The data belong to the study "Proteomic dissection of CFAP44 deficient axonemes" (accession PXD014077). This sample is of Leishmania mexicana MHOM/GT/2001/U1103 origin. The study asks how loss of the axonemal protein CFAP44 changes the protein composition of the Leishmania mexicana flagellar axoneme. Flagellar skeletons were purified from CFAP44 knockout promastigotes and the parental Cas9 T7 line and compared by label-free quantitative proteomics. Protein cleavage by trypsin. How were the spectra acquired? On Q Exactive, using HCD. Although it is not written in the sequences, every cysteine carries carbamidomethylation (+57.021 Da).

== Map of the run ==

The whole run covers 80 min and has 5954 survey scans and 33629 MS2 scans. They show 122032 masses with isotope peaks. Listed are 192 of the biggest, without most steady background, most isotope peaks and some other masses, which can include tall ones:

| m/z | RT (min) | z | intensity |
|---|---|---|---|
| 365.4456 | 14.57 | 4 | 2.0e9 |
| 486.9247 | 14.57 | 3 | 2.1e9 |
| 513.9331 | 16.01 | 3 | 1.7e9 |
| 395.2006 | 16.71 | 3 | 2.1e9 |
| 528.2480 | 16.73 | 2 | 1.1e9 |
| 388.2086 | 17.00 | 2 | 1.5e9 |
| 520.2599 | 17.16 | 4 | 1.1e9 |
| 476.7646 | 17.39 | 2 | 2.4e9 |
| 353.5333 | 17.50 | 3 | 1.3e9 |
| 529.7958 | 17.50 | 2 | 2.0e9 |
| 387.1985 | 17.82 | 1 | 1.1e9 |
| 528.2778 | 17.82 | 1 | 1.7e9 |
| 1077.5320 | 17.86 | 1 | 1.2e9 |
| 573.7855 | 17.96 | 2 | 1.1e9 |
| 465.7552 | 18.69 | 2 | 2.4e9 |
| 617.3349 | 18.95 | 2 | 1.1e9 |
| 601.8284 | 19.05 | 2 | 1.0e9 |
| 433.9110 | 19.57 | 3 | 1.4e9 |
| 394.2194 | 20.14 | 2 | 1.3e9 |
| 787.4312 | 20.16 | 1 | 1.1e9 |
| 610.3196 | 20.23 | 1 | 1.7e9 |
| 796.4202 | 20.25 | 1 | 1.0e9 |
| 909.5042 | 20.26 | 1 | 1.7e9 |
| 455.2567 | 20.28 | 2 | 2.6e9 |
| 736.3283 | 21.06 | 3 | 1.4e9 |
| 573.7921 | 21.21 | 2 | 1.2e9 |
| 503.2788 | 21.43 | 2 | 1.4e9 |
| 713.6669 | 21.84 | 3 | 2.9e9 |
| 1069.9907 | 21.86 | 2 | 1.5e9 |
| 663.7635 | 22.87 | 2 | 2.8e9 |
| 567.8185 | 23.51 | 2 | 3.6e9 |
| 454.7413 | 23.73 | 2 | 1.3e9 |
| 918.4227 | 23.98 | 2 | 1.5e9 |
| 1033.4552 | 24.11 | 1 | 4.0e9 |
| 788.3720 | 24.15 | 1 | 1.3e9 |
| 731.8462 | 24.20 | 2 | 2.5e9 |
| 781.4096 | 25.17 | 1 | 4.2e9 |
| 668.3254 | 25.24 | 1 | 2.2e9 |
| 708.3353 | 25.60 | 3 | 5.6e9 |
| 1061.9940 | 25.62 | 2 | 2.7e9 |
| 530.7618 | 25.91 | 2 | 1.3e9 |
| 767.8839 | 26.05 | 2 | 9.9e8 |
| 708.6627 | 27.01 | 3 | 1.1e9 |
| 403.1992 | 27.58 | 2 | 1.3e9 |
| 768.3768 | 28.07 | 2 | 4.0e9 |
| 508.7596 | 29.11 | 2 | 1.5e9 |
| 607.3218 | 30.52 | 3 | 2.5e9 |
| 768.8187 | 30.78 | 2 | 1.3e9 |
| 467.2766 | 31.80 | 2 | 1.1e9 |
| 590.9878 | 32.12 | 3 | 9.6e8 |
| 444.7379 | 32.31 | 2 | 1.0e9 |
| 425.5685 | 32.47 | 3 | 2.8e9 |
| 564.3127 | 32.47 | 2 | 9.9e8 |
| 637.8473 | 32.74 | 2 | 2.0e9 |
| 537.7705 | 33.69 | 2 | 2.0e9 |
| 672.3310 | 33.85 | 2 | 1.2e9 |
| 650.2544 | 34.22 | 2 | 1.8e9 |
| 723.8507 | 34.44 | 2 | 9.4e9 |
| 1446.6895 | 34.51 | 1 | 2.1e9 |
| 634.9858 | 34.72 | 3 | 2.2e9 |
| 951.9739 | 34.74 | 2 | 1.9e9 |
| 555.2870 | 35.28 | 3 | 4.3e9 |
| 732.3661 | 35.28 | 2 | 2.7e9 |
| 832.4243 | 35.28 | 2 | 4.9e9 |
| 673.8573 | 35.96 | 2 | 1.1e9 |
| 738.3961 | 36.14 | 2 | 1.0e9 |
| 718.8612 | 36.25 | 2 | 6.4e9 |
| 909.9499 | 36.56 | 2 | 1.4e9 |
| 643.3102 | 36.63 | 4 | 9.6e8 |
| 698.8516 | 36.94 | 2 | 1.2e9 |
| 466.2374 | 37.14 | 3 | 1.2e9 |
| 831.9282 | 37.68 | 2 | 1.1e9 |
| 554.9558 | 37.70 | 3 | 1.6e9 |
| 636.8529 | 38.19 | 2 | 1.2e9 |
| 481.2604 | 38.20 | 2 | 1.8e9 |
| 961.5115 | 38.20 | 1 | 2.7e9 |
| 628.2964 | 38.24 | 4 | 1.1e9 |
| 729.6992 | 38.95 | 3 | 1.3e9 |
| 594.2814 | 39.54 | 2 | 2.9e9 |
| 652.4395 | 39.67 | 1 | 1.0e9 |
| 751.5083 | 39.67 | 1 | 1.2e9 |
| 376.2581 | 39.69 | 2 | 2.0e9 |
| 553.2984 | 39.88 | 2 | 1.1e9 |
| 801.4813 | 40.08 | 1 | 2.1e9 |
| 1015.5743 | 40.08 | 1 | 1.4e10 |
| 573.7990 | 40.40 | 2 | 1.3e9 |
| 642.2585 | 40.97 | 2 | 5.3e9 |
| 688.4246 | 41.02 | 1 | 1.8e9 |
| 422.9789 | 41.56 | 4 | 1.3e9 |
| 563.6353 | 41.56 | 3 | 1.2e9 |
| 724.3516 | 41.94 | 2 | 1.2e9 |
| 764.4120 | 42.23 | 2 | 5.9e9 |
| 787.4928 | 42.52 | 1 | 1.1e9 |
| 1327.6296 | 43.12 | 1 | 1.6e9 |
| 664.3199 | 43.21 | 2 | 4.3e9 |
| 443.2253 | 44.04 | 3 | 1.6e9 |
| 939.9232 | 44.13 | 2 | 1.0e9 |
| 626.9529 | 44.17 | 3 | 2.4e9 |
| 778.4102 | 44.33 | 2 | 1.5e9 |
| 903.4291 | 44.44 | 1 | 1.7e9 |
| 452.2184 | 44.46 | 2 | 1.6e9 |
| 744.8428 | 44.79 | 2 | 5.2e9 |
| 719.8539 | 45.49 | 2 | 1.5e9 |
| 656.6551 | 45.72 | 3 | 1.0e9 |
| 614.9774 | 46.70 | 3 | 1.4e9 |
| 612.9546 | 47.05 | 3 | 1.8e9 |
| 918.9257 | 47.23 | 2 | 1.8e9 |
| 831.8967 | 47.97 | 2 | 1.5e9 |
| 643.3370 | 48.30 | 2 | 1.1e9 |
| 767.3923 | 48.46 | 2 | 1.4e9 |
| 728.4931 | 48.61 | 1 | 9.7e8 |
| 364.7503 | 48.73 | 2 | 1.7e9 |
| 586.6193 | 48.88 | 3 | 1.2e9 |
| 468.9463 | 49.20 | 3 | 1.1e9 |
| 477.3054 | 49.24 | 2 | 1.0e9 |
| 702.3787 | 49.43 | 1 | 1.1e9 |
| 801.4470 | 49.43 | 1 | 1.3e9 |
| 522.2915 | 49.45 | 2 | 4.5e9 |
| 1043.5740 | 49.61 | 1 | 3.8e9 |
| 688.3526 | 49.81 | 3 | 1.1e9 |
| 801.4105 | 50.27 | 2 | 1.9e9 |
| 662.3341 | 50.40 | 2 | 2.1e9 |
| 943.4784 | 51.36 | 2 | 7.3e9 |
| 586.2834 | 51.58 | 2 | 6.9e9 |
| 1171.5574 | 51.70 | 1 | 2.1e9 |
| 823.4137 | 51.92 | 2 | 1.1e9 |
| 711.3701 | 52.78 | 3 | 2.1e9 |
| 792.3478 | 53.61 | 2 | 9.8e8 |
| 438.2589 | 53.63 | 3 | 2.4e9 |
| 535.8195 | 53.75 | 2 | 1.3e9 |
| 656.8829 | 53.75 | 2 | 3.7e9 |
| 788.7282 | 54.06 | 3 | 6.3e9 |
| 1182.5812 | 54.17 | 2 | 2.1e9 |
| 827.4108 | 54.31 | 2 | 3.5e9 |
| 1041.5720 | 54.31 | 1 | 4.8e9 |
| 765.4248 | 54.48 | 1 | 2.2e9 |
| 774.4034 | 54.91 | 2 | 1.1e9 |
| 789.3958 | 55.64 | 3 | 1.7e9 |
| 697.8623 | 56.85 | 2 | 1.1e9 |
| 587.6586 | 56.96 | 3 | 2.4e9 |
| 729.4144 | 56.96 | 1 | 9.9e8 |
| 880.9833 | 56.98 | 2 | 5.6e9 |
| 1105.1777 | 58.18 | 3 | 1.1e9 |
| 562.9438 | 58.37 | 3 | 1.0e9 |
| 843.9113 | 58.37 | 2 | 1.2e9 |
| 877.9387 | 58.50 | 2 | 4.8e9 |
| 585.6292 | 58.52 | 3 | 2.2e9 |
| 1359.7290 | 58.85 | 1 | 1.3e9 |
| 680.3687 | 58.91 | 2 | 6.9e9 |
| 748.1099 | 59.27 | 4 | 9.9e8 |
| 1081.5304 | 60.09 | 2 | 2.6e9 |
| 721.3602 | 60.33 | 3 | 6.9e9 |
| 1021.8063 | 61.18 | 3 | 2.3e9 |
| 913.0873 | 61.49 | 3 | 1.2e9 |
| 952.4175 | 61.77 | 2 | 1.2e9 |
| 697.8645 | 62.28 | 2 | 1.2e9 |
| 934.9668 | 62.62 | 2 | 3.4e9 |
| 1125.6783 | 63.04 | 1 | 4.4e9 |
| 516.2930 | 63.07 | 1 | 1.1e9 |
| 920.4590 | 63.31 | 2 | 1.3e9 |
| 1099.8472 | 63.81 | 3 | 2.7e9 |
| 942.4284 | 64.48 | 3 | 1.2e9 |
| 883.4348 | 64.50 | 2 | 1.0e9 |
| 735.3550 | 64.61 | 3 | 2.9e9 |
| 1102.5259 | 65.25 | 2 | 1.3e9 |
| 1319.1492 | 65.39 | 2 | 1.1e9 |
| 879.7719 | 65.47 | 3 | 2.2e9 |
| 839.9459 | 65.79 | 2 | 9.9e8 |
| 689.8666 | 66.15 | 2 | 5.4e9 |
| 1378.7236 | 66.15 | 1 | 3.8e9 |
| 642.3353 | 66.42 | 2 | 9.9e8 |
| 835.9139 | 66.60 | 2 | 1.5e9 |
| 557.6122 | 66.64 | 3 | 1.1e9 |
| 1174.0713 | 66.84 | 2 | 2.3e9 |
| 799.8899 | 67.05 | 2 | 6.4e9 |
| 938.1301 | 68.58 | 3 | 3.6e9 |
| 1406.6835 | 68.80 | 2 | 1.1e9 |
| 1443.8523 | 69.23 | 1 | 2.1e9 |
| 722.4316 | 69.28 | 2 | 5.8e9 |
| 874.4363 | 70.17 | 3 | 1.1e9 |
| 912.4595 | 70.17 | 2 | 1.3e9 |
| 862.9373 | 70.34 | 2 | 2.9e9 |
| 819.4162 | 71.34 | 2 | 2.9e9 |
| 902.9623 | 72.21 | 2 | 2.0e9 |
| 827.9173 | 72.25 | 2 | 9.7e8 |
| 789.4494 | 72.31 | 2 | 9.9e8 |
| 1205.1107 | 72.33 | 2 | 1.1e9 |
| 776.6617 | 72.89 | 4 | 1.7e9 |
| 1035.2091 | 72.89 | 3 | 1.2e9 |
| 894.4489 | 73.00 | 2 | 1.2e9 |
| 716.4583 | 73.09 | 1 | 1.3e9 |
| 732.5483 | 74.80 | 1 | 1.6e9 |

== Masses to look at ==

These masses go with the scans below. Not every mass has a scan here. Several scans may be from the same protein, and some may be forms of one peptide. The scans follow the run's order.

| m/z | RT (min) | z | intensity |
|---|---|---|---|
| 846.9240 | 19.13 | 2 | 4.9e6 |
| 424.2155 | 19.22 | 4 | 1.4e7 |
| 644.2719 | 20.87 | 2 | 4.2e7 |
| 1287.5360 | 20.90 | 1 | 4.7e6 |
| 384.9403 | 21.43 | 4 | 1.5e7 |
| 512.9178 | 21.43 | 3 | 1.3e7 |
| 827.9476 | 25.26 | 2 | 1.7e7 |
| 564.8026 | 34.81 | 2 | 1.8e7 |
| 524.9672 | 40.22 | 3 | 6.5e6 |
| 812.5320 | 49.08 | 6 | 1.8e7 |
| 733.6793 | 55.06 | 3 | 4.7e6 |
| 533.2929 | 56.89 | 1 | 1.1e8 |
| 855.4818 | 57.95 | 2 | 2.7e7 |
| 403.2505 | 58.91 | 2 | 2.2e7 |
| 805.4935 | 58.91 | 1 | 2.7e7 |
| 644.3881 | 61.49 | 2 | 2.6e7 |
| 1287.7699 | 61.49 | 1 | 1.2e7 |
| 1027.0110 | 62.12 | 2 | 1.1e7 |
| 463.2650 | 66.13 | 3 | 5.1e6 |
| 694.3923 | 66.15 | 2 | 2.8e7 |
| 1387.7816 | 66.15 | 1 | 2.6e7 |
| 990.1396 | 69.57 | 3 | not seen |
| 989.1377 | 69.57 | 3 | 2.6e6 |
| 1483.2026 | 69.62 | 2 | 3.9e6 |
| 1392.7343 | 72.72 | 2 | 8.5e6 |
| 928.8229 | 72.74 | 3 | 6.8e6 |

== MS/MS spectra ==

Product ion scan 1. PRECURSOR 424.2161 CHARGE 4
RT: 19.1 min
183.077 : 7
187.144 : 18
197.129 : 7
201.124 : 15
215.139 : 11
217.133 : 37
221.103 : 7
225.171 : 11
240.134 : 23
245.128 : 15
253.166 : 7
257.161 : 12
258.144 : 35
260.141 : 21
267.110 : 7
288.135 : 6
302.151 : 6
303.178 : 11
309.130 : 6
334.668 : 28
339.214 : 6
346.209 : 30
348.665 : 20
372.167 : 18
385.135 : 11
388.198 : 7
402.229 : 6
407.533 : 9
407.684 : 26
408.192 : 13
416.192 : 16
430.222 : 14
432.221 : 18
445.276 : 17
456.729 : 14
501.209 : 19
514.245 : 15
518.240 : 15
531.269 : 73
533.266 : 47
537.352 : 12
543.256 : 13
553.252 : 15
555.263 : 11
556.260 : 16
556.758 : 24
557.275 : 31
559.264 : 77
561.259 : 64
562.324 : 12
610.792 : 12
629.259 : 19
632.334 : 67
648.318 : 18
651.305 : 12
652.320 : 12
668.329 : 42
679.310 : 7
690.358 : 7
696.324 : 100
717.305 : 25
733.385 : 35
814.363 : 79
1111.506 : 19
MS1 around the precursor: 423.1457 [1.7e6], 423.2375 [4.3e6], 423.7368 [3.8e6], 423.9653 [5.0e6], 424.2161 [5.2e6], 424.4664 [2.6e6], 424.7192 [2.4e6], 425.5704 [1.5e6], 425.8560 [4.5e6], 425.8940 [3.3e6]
Candidates, best first:
  RLCEHPFGNHVAQK selected as M+1 - 0.90
Protein: Pumilio/PUF RNA binding protein 7 (LMXM_31_1750, E9B2V1)
Matched peaks: 253.17: b2-NH3 | 257.16: y2-H2O | 258.14: y2-NH3 | 302.15: internal-PFG | 309.13: internal-GNH | 346.21: y3 | 348.67: b5²⁺ | 402.23: a3 | 416.19: internal-PFGN | 430.22: b3 | 445.28: y4 | 531.27: a4 | 553.25: internal-PFGNH | 556.26: b9²⁺ | 556.76: b9²⁺ iso1 | 559.26: b4 | 652.32: internal-PFGNHV | 668.33: a5 | 696.32: b5 | 1111.51: b9

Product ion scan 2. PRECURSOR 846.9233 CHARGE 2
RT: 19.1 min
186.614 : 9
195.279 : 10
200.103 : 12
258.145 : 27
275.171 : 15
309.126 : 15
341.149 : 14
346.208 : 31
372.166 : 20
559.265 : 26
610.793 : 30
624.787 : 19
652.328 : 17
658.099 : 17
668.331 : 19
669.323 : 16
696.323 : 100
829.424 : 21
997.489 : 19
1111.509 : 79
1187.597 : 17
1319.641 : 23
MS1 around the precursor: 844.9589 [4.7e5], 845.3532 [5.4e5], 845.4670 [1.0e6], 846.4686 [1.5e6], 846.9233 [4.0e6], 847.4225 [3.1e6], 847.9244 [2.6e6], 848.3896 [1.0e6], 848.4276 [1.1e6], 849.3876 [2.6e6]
Candidates, best first:
  RLCEHPFGNHVAQK - 0.90
Protein: Pumilio/PUF RNA binding protein 7 (LMXM_31_1750, E9B2V1)
Matched peaks: 200.10: internal-AQ | 258.15: y2-NH3 | 275.17: y2 | 346.21: y3 | 559.27: b4 | 624.79: b10²⁺ | 668.33: a5 | 696.32: b5 | 1111.51: b9

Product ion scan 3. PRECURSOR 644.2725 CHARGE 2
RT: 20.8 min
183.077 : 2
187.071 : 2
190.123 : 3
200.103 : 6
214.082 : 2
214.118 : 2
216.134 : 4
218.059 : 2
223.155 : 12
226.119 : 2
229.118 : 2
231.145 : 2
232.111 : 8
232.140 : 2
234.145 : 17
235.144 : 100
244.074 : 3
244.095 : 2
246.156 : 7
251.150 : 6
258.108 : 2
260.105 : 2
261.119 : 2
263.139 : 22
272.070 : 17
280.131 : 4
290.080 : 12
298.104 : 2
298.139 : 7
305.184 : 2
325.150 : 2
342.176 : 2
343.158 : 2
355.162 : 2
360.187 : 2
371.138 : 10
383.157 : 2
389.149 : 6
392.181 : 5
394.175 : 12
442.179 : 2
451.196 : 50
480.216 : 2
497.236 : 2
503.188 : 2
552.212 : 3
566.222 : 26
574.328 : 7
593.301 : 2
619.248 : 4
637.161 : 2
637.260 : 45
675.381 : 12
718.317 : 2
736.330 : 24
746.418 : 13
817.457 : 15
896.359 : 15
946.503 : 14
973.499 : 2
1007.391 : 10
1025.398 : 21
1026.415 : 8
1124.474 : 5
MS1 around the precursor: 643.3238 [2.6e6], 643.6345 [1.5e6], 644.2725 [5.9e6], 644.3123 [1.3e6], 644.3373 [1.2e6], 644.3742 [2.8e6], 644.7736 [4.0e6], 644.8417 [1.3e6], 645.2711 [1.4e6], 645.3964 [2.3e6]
Candidates, best first:
  YVECVADGCSK - 0.99
Protein: Pumilio/PUF RNA binding protein 7 (LMXM_31_1750, E9B2V1)
Matched peaks: 187.07: internal-AD | 216.13: y2-H2O | 218.06: internal-GC | 229.12: internal-VE | 232.11: internal-CV-CO | 234.15: y2 | 235.14: a2 | 244.10: internal-ADG | 260.11: internal-CV | 263.14: b2 | 272.07: internal-EC-H2O | 290.08: internal-EC | 371.14: internal-VEC-H2O | 389.15: internal-VEC | 392.18: b3 | 394.18: y3 | 451.20: y4 | 552.21: b4 | 566.22: y5 | 619.25: y6-H2O | 637.26: y6 | 718.32: y7-H2O | 736.33: y7 | 896.36: y8 | 1007.39: y9-H2O | 1025.40: y9 | 1124.47: y10

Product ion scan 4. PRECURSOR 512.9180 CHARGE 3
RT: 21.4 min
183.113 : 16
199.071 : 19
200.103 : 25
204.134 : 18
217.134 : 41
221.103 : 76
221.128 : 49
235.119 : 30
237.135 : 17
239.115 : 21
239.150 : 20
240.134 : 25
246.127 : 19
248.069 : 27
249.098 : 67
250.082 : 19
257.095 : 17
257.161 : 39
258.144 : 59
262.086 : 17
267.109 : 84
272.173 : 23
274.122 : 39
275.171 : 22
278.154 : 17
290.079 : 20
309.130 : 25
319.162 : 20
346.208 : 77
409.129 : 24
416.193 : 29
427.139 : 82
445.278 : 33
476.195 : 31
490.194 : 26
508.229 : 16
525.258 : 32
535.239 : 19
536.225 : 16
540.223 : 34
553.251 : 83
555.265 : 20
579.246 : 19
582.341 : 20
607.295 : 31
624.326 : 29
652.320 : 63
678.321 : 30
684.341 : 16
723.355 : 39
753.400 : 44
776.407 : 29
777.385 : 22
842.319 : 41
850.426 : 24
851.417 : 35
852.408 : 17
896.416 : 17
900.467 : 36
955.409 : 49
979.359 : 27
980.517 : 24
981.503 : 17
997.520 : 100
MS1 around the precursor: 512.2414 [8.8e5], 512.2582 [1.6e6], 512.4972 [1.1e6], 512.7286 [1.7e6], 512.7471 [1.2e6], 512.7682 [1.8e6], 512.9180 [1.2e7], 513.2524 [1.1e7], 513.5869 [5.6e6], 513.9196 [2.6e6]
Compared with scan 2, this peptide measures about 156.10 Da lighter. Shared peaks include scan 2's y2 and y3. Moved by the same mass: scan 2's b5 to 540.22 (b4 here), b9 to 955.41 (b8 here).
Candidates, best first:
  LCEHPFGNHVAQK - 0.99
Protein: Pumilio/PUF RNA binding protein 7 (LMXM_31_1750, E9B2V1)
Matched peaks: 246.13: a2 | 257.16: y2-H2O | 258.14: y2-NH3 | 274.12: b2 | 275.17: y2 | 309.13: internal-GNH | 346.21: y3 | 409.13: internal-CEH-H2O | 416.19: internal-PFGN | 427.14: internal-CEH | 445.28: y4 | 540.22: b4 | 553.25: internal-PFGNH | 582.34: y5 | 652.32: internal-PFGNHV | 753.40: y7 | 900.47: y8 | 955.41: b8 | 997.52: y9

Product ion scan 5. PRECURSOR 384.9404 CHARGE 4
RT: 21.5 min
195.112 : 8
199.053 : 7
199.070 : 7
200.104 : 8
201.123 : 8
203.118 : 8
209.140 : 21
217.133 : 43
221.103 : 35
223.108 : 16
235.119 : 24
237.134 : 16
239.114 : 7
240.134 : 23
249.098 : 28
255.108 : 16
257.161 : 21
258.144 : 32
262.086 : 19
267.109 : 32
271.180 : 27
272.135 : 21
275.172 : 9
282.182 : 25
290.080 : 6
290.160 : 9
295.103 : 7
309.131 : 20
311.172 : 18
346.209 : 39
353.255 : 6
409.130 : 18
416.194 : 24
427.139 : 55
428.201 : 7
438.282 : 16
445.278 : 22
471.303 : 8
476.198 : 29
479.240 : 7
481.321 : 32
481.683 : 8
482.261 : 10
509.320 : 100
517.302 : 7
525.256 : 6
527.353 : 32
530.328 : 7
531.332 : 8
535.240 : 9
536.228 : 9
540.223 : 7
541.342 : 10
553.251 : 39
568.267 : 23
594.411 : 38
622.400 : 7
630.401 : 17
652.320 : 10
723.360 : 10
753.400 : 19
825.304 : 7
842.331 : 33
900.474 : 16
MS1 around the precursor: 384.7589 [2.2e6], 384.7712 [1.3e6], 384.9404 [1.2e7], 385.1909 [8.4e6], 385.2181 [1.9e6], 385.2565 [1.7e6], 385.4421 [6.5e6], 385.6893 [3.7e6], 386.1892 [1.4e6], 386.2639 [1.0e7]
The same neutral mass as scan 4, at another charge and at about the same time. Shared peaks include that scan's b4, y2, y3, y4, y7 and y8.
Candidates, best first:
  LCEHPFGNHVAQK - 0.90
Protein: Pumilio/PUF RNA binding protein 7 (LMXM_31_1750, E9B2V1)
Matched peaks: 257.16: y2-H2O | 258.14: y2-NH3 | 275.17: y2 | 346.21: y3 | 445.28: y4 | 540.22: b4 | 753.40: y7 | 900.47: y8

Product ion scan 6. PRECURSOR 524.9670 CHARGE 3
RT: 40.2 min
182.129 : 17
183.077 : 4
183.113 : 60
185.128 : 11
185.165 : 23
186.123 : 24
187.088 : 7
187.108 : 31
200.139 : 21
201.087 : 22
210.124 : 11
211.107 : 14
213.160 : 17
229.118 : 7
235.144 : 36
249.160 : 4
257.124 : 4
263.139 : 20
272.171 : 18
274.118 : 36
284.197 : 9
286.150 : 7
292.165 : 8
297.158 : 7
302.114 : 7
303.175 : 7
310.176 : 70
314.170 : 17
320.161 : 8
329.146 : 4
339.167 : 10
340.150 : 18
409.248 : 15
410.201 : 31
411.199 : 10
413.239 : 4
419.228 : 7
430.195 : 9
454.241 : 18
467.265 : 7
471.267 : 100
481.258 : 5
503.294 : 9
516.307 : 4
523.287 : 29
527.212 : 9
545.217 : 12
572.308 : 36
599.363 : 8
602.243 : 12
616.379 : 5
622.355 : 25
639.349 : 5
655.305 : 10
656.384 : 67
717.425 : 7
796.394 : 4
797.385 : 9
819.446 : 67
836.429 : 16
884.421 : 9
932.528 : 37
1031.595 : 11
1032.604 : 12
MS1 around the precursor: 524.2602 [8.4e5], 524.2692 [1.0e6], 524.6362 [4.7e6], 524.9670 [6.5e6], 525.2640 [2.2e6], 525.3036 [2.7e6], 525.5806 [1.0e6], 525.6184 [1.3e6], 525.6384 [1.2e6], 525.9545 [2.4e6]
Candidates, best first:
  QVEAIVLYGKPAQR selected as M+1 - 0.99
Protein: Pumilio/PUF RNA binding protein 7 (LMXM_31_1750, E9B2V1)
Matched peaks: 183.08: internal-EA-H2O | 185.13: internal-AI | 185.17: internal-IV-CO | 186.12: internal-GK | 200.14: a2 | 201.09: internal-EA | 210.12: b2-H2O | 211.11: b2-NH3 | 213.16: internal-IV | 229.12: internal-VE | 284.20: internal-AIV | 286.15: y2-NH3 | 297.16: internal-PAQ | 303.18: y2 | 314.17: internal-EAI | 339.17: b3-H2O | 340.15: b3-NH3 | 410.20: b4-H2O | 413.24: internal-VEAI | 454.24: y4-NH3 | 471.27: y4 | 516.31: y9²⁺ | 523.29: b5-H2O | 599.36: y5 | 622.36: b6-H2O | 639.35: y6-NH3 | 656.38: y6 | 819.45: y7 | 932.53: y8 | 1031.60: y9 | 1032.60: y9 iso1

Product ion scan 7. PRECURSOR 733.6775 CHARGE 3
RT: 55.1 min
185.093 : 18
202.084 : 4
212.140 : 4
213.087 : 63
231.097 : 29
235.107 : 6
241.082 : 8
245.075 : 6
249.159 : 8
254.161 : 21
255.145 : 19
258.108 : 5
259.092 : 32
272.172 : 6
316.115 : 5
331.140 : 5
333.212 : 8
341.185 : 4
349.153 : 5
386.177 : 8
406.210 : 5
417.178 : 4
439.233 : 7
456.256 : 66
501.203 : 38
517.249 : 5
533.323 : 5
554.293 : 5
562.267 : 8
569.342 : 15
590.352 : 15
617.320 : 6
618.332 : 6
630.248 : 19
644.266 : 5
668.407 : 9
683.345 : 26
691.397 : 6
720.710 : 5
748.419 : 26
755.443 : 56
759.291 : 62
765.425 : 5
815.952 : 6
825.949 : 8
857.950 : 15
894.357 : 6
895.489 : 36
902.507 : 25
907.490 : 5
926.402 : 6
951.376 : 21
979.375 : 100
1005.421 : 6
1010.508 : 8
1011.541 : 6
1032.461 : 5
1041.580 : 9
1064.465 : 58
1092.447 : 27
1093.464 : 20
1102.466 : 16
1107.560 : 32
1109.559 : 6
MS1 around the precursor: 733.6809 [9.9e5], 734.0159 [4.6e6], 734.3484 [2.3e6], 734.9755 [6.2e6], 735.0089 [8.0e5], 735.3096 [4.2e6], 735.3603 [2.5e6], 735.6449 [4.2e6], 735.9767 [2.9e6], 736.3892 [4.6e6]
Candidates, best first:
  RGGDDEEYGLPDFGTGSISVK - 0.99
Protein: Pumilio/PUF RNA binding protein 7 (LMXM_31_1750, E9B2V1)
Matched peaks: 333.21: y3 | 386.18: b4 | 417.18: internal-PDFG | 501.20: b5 | 533.32: y5 | 554.29: y11²⁺ | 590.35: y6 | 630.25: b6 | 644.27: b12-NH3²⁺ | 691.40: y7 | 748.42: y8 | 759.29: b7 | 895.49: y9 | 951.38: a9 | 979.38: b9 | 1010.51: y10 | 1064.47: a10 | 1092.45: b10 | 1107.56: y11

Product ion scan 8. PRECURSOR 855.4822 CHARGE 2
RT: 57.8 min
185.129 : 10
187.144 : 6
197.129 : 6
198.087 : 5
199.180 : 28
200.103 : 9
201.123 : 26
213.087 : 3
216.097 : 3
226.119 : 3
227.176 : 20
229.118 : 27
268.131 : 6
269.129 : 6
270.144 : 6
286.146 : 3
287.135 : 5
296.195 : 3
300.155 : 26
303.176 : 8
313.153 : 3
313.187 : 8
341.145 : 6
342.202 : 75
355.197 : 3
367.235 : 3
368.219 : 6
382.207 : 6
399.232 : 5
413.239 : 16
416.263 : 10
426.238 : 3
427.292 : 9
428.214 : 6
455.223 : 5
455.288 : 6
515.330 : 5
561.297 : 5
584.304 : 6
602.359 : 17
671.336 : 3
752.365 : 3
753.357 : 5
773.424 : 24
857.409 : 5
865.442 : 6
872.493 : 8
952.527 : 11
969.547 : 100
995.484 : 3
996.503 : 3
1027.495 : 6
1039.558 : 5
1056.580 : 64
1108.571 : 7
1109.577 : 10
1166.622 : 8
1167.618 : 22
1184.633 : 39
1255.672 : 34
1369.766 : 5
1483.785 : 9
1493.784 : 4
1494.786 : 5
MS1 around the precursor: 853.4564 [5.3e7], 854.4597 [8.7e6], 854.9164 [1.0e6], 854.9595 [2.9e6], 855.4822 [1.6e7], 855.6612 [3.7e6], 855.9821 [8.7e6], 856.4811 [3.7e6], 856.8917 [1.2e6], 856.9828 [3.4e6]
Candidates, best first:
  LLDLAQSPVGNSVLQR - 0.99
Protein: Pumilio/PUF RNA binding protein 7 (LMXM_31_1750, E9B2V1)
Matched peaks: 185.13: internal-LA | 197.13: internal-PV | 198.09: internal-QS-H2O | 199.18: a2 | 200.10: internal-AQ | 201.12: internal-LD-CO | 216.10: internal-QS | 227.18: b2 | 229.12: internal-LD | 286.15: y2-NH3 | 287.14: internal-AQS | 300.16: internal-DLA | 303.18: y2 | 313.15: internal-QSP | 313.19: internal-LAQ | 342.20: b3 | 399.23: y3-NH3 | 413.24: internal-LDLA | 416.26: y3 | 427.29: a4 | 428.21: internal-DLAQ | 455.22: internal-PVGNS | 455.29: b4 | 515.33: y4 | 584.30: y11-NH3²⁺ | 602.36: y5 | 773.42: y7 | 872.49: y8 | 952.53: y9-NH3 | 969.55: y9 | 1039.56: y10-NH3 | 1056.58: y10 | 1166.62: y11-H2O | 1167.62: y11-NH3 | 1184.63: y11 | 1255.67: y12 | 1483.79: y14

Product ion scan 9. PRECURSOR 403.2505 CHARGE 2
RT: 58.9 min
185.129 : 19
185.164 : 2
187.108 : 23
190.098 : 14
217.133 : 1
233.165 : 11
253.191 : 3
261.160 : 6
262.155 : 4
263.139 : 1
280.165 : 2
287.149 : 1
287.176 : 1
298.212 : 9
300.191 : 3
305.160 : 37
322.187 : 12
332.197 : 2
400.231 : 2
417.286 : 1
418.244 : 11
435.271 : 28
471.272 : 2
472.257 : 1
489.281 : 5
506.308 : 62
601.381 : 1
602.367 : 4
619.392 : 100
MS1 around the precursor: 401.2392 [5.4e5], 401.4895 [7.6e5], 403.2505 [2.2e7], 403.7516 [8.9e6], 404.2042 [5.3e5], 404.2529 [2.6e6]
Candidates, best first:
  SVLALFR - 0.99
Protein: Pumilio/PUF RNA binding protein 7 (LMXM_31_1750, E9B2V1)
Matched peaks: 185.13: internal-LA | 187.11: b2 | 233.17: internal-LF-CO | 261.16: internal-LF | 298.21: internal-LAL | 300.19: b3 | 305.16: y2-NH3 | 322.19: y2 | 332.20: internal-ALF | 418.24: y3-NH3 | 435.27: y3 | 489.28: y4-NH3 | 506.31: y4 | 602.37: y5-NH3 | 619.39: y5

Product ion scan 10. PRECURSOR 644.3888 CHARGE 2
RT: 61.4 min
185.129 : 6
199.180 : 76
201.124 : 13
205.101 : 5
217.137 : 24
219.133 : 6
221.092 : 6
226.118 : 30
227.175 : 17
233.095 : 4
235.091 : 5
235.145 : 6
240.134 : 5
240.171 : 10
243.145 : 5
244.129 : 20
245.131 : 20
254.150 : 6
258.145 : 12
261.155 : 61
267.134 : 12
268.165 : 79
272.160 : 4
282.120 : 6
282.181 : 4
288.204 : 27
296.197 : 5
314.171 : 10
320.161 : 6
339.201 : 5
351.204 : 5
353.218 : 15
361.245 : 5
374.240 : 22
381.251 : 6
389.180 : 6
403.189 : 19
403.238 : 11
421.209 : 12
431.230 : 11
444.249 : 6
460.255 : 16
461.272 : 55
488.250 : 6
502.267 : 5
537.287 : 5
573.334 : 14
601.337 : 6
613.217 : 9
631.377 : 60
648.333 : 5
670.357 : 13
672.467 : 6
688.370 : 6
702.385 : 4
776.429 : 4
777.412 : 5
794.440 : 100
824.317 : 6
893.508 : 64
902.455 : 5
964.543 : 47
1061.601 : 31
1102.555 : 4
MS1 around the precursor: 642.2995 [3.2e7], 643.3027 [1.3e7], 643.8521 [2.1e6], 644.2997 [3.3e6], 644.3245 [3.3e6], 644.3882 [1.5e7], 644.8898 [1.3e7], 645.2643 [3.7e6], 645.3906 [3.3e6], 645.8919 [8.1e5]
Candidates, best first:
  LLPAVYGLSLNK - 0.99
Protein: Pumilio/PUF RNA binding protein 7 (LMXM_31_1750, E9B2V1)
Matched peaks: 199.18: a2 | 201.12: internal-LS | 221.09: internal-YG | 227.18: b2 | 240.13: internal-GLS-H2O | 243.15: y2-H2O | 244.13: y2-NH3 | 258.15: internal-GLS | 261.16: y2 | 268.17: internal-PAV | 282.18: internal-LPA | 320.16: internal-VYG | 374.24: y3 | 381.25: internal-LPAV | 421.21: internal-YGLS | 431.23: internal-PAVY | 444.25: y4-NH3 | 461.27: y4 | 488.25: internal-PAVYG | 601.34: internal-PAVYGL | 631.38: y6 | 776.43: y7-H2O | 777.41: y7-NH3 | 794.44: y7 | 893.51: y8 | 964.54: y9 | 1061.60: y10
Likely also present: SGHSDEAGTAMDVVVLTLK (3+), giving 282.12: b3 | 361.25: y3 | 613.22: b6 | 672.47: y6

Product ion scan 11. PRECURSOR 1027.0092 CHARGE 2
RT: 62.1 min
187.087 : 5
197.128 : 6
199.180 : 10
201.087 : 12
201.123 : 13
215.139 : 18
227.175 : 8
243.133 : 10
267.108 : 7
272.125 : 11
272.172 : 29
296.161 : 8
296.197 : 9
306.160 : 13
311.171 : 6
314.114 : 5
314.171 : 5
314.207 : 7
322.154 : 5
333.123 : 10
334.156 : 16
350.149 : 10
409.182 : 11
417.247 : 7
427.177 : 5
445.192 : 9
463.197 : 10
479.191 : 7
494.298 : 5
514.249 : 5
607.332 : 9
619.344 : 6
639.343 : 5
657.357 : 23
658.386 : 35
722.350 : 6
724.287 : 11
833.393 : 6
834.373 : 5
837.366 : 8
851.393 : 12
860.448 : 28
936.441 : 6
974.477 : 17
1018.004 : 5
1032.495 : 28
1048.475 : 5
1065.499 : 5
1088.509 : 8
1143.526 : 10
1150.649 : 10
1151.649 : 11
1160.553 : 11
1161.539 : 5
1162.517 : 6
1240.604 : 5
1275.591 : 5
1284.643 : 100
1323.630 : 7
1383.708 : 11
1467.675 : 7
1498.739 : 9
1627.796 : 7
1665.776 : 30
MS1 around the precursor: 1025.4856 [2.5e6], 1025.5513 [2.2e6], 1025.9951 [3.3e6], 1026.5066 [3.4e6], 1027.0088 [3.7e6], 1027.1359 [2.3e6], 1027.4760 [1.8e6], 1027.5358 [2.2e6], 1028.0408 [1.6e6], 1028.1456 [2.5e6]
Candidates, best first:
  EIAEAFVLNVDEDEFRR selected as M+1 - 0.90
Protein: Pumilio/PUF RNA binding protein 7 (LMXM_31_1750, E9B2V1)
Matched peaks: 215.14: a2 | 243.13: b2 | 296.16: b3-H2O | 314.17: b3 | 514.25: b5 | 607.33: y4 | 722.35: y5 | 833.39: y6-H2O | 834.37: y6-NH3 | 851.39: y6 | 1018.00: prec-NH3²⁺ | 1048.48: y8-NH3 | 1065.50: y8 | 1161.54: y9-H2O | 1162.52: y9-NH3 | 1275.59: y10-NH3

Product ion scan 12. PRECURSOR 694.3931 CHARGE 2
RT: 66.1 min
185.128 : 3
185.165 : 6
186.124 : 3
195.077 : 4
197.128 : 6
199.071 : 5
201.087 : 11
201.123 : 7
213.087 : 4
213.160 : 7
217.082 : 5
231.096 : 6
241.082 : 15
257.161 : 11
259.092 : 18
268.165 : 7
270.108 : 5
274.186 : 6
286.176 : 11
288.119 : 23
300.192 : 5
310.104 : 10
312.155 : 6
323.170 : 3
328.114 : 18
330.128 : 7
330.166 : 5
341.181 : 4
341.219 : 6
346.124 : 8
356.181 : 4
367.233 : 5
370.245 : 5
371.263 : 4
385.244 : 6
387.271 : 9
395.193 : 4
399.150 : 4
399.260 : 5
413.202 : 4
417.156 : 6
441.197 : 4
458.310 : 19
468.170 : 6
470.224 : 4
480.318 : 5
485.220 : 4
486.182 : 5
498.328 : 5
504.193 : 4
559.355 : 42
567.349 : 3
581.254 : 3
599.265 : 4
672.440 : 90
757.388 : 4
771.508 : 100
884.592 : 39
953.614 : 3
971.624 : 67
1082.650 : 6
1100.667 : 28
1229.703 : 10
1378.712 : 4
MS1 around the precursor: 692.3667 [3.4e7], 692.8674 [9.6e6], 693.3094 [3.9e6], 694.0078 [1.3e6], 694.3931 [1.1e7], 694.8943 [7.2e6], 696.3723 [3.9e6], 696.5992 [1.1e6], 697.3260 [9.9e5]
Candidates, best first:
  SAEESLVLTALVR - 0.99
Protein: Pumilio/PUF RNA binding protein 7 (LMXM_31_1750, E9B2V1)
Matched peaks: 185.13: internal-AL | 185.17: internal-LV-CO | 199.07: internal-ES-H2O | 201.09: internal-AE | 201.12: internal-SL | 213.16: internal-LV | 217.08: internal-ES | 231.10: internal-EE-CO | 241.08: internal-EE-H2O | 257.16: y2-NH3 | 259.09: internal-EE | 268.17: internal-LTA-H2O | 270.11: b3-H2O | 274.19: y2 | 286.18: internal-LTA | 288.12: b3 | 300.19: internal-SLV | 312.16: internal-ESL-H2O | 328.11: internal-EES-H2O | 330.13: internal-AEE | 330.17: internal-ESL | 346.12: internal-EES | 370.25: y3-NH3 | 385.24: internal-VLTA | 387.27: y3 | 399.15: b4-H2O | 399.26: internal-LTAL | 417.16: b4 | 458.31: y4 | 486.18: b5-H2O | 504.19: b5 | 559.36: y5 | 599.27: b6-H2O | 672.44: y6 | 771.51: y7 | 884.59: y8 | 953.61: y9-H2O | 971.62: y9 | 1082.65: y10-H2O | 1100.67: y10 | 1229.70: y11

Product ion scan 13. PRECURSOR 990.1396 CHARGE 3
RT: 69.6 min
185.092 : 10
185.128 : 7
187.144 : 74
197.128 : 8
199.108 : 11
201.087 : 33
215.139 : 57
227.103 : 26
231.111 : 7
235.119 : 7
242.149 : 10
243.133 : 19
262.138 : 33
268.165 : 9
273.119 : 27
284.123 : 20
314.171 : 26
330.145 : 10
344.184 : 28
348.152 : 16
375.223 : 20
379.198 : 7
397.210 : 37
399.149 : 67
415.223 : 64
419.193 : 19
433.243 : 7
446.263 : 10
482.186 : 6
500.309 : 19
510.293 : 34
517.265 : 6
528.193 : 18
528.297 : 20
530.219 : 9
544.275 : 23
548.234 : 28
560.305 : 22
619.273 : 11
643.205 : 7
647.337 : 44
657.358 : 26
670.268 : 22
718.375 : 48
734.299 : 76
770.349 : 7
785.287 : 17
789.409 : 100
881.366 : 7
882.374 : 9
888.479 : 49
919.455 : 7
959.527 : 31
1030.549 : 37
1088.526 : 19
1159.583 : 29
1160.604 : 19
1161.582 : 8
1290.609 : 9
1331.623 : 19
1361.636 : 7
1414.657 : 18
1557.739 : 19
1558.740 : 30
Candidates, best first:
  TIEALFPSYAEADPEGDEAAVAASNALDK selected as M+3 - 0.99
Protein: Pumilio/PUF RNA binding protein 7 (LMXM_31_1750, E9B2V1)
Matched peaks: 185.09: internal-PS | 185.13: internal-AL | 187.14: a2 | 197.13: b2-H2O | 199.11: internal-PE-CO | 201.09: internal-EA | 215.14: b2 | 227.10: internal-PE | 242.15: internal-AAV | 243.13: internal-IE | 262.14: y2 | 273.12: internal-ASN | 284.12: internal-ADP | 314.17: internal-IEA | 344.18: b3 | 375.22: y3 | 397.21: b4-H2O | 399.15: internal-DPEG | 415.22: b4 | 419.19: internal-PSYA | 446.26: y4 | 500.31: a5 | 510.29: b5-H2O | 528.19: internal-PEGDE | 528.30: b5 | 548.23: internal-PSYAE | 560.31: y5 | 619.27: internal-PSYAEA | 647.34: y6 | 657.36: b6-H2O | 718.38: y7 | 789.41: y8 | 888.48: y9 | 959.53: y10 | 1030.55: y11 | 1159.58: y12 | 1331.62: y14 | 1557.74: y16 | 1558.74: y16 iso1

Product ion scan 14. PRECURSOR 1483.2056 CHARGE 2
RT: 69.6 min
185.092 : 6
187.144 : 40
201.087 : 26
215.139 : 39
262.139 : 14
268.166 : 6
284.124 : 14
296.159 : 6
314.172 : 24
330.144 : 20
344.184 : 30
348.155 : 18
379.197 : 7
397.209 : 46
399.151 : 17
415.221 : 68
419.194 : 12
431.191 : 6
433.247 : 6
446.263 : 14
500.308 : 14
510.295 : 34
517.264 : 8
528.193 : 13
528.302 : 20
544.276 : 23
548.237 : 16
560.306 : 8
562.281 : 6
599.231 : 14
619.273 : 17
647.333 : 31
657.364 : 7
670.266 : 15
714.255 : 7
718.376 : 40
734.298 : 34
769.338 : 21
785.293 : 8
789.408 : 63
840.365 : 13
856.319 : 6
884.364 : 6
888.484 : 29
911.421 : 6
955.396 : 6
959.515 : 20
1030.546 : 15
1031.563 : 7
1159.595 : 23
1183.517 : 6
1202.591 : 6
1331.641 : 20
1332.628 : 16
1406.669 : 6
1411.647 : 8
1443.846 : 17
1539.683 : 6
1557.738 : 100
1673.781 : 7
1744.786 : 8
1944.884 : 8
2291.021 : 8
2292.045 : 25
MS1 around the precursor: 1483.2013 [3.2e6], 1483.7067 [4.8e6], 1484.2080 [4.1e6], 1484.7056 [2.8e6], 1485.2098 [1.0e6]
Candidates, best first:
  TIEALFPSYAEADPEGDEAAVAASNALDK - 0.99
Protein: Pumilio/PUF RNA binding protein 7 (LMXM_31_1750, E9B2V1)
Matched peaks: 185.09: internal-PS | 187.14: a2 | 201.09: internal-EA | 215.14: b2 | 262.14: y2 | 284.12: internal-ADP | 296.16: internal-IEA-H2O | 314.17: internal-IEA | 330.14: internal-PSY-H2O | 344.18: b3 | 348.16: internal-PSY | 397.21: b4-H2O | 399.15: internal-DPEG | 415.22: b4 | 419.19: internal-PSYA | 446.26: y4 | 500.31: a5 | 510.30: b5-H2O | 528.19: internal-PEGDE | 528.30: b5 | 548.24: internal-PSYAE | 560.31: y5 | 599.23: internal-PEGDEA | 619.27: internal-PSYAEA | 647.33: y6 | 657.36: b6-H2O | 718.38: y7 | 789.41: y8 | 888.48: y9 | 959.52: y10 | 1030.55: y11 | 1159.60: y12 | 1331.64: y14 | 1557.74: y16 | 1673.78: b16-H2O | 2291.02: y23

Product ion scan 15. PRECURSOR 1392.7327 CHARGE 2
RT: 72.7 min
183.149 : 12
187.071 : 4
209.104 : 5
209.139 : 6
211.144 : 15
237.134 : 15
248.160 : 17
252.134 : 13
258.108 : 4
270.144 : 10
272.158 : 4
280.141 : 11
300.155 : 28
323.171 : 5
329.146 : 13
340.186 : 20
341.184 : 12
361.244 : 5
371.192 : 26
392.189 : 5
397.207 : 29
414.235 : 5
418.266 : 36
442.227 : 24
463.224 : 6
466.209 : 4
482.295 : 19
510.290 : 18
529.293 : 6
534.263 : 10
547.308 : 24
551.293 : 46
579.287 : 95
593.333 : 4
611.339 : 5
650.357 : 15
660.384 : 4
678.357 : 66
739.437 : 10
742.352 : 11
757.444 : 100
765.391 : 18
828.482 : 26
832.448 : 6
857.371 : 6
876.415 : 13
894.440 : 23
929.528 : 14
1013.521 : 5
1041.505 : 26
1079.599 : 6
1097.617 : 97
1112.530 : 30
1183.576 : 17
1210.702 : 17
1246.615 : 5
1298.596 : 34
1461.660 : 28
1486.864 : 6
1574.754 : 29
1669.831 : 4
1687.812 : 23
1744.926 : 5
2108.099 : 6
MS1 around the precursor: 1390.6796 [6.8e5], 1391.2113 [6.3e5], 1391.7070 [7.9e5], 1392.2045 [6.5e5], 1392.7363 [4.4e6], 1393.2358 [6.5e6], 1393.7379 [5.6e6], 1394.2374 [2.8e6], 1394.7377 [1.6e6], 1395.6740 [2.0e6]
Candidates, best first:
  DAIAAHVSEFAADYLLPATAPLEGLTK - 0.99
Protein: Pumilio/PUF RNA binding protein 7 (LMXM_31_1750, E9B2V1)
Matched peaks: 183.15: internal-LP-CO | 187.07: b2 | 209.10: internal-AH | 209.14: internal-HV-CO | 211.14: internal-LP | 237.13: internal-HV | 248.16: y2 | 252.13: internal-PAT-H2O | 258.11: internal-AAD | 270.14: internal-PAT | 272.16: a3 | 280.14: internal-AAH | 300.16: b3 | 340.19: internal-PLE | 341.18: internal-PATA | 361.24: y3 | 371.19: b4 | 397.21: internal-PLEG | 414.24: a5 | 418.27: y4 | 442.23: b5 | 510.29: internal-PLEGL | 529.29: y5-H2O | 547.31: y5 | 551.29: a6 | 579.29: b6 | 611.34: internal-PLEGLT | 650.36: a7 | 678.36: b7 | 739.44: y7-H2O | 757.44: y7 | 765.39: b8 | 828.48: y8 | 876.42: b9-H2O | 894.44: b9 | 929.53: y9 | 1041.51: b10 | 1079.60: y11-H2O | 1097.62: y11 | 1112.53: b11 | 1183.58: b12 | 1210.70: y12 | 1298.60: b13 | 1461.66: b14 | 1486.86: y14 | 1574.75: b15 | 1669.83: b16-H2O

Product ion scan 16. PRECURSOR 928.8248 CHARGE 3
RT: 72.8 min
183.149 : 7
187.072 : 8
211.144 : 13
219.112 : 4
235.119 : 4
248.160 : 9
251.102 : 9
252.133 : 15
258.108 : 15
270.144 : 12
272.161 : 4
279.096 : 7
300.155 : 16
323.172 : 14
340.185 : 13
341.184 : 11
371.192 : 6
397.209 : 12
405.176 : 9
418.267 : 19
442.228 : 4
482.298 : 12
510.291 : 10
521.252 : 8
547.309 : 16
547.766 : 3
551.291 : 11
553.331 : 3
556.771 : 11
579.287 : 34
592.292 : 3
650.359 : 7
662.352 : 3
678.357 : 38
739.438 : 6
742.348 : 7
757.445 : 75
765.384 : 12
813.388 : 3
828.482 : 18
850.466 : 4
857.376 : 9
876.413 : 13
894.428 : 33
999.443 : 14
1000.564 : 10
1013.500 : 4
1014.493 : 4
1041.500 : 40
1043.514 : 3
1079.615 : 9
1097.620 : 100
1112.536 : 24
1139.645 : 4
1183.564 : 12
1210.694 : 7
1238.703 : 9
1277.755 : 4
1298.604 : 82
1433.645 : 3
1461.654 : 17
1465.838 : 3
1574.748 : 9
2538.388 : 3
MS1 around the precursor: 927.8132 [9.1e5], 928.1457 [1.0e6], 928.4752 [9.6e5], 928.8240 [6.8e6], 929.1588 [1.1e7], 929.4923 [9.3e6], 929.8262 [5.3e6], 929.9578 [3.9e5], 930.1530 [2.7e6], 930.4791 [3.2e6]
The same neutral mass as scan 15, at another charge and at about the same time. Recurring here: that scan's b15, y2, y4, y5, y7, y8, y11 and y12.
Candidates, best first:
  DAIAAHVSEFAADYLLPATAPLEGLTK - 0.99
Protein: Pumilio/PUF RNA binding protein 7 (LMXM_31_1750, E9B2V1)
Matched peaks: 183.15: internal-LP-CO | 187.07: b2 | 211.14: internal-LP | 219.11: internal-FA | 248.16: y2 | 251.10: internal-DY-CO | 252.13: internal-PAT-H2O | 258.11: internal-AAD | 270.14: internal-PAT | 272.16: a3 | 279.10: internal-DY | 300.16: b3 | 340.19: internal-PLE | 341.18: internal-PATA | 371.19: b4 | 397.21: internal-PLEG | 405.18: internal-FAAD | 418.27: y4 | 442.23: b5 | 510.29: internal-PLEGL | 521.25: b10²⁺ | 547.31: y5 | 547.77: b11-H2O²⁺ | 551.29: a6 | 556.77: b11²⁺ | 579.29: b6 | 592.29: b12²⁺ | 650.36: a7 | 678.36: b7 | 739.44: y7-H2O | 757.45: y7 | 765.38: b8 | 828.48: y8 | 876.41: b9-H2O | 894.43: b9 | 1000.56: y10 | 1013.50: a10 | 1014.49: b20²⁺ | 1041.50: b10 | 1079.62: y11-H2O | 1097.62: y11 | 1112.54: b11 | 1183.56: b12 | 1210.69: y12 | 1298.60: b13 | 1461.65: b14 | 1574.75: b15

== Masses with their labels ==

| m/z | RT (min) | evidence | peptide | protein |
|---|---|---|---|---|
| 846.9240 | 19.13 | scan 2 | RLCEHPFGNHVAQK | Pumilio/PUF RNA binding protein 7 (E9B2V1) |
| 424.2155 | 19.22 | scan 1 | RLCEHPFGNHVAQK selected as M+1 | Pumilio/PUF RNA binding protein 7 (E9B2V1) |
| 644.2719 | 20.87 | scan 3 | YVECVADGCSK | Pumilio/PUF RNA binding protein 7 (E9B2V1) |
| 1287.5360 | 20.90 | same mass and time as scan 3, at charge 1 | YVECVADGCSK | Pumilio/PUF RNA binding protein 7 (E9B2V1) |
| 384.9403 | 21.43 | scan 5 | LCEHPFGNHVAQK | Pumilio/PUF RNA binding protein 7 (E9B2V1) |
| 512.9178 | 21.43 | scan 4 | LCEHPFGNHVAQK | Pumilio/PUF RNA binding protein 7 (E9B2V1) |
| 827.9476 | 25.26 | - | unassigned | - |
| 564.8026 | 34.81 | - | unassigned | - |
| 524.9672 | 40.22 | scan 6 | QVEAIVLYGKPAQR selected as M+1 | Pumilio/PUF RNA binding protein 7 (E9B2V1) |
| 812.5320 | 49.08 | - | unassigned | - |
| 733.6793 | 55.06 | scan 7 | RGGDDEEYGLPDFGTGSISVK | Pumilio/PUF RNA binding protein 7 (E9B2V1) |
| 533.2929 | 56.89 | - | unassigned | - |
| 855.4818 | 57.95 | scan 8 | LLDLAQSPVGNSVLQR | Pumilio/PUF RNA binding protein 7 (E9B2V1) |
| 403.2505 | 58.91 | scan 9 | SVLALFR | Pumilio/PUF RNA binding protein 7 (E9B2V1) |
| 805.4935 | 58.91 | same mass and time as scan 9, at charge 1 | SVLALFR | Pumilio/PUF RNA binding protein 7 (E9B2V1) |
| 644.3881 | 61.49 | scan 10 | LLPAVYGLSLNK | Pumilio/PUF RNA binding protein 7 (E9B2V1) |
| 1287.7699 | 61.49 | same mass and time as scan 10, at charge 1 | LLPAVYGLSLNK | Pumilio/PUF RNA binding protein 7 (E9B2V1) |
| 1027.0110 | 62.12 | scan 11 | EIAEAFVLNVDEDEFRR selected as M+1 | Pumilio/PUF RNA binding protein 7 (E9B2V1) |
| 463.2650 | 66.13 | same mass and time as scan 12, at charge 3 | SAEESLVLTALVR | Pumilio/PUF RNA binding protein 7 (E9B2V1) |
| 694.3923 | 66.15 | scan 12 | SAEESLVLTALVR | Pumilio/PUF RNA binding protein 7 (E9B2V1) |
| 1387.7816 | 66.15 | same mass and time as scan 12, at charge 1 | SAEESLVLTALVR | Pumilio/PUF RNA binding protein 7 (E9B2V1) |
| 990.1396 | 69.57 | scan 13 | TIEALFPSYAEADPEGDEAAVAASNALDK selected as M+3 | Pumilio/PUF RNA binding protein 7 (E9B2V1) |
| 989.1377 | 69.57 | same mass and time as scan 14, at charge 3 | TIEALFPSYAEADPEGDEAAVAASNALDK | Pumilio/PUF RNA binding protein 7 (E9B2V1) |
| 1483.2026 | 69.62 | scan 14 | TIEALFPSYAEADPEGDEAAVAASNALDK | Pumilio/PUF RNA binding protein 7 (E9B2V1) |
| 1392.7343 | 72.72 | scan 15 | DAIAAHVSEFAADYLLPATAPLEGLTK | Pumilio/PUF RNA binding protein 7 (E9B2V1) |
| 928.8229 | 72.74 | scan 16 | DAIAAHVSEFAADYLLPATAPLEGLTK | Pumilio/PUF RNA binding protein 7 (E9B2V1) |

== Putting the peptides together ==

- Scans 1, 2, 3, 4, 5, 6, 7, 8, 9, 10, 11, 12, 13, 14, 15 and 16: 12 peptides of Pumilio/PUF RNA binding protein 7 (LMXM_31_1750, E9B2V1). These scans cover residues 26-39, 46-57, 86-101, 113-142, 177-236, 246-272 and 274-294 of its 779 residues.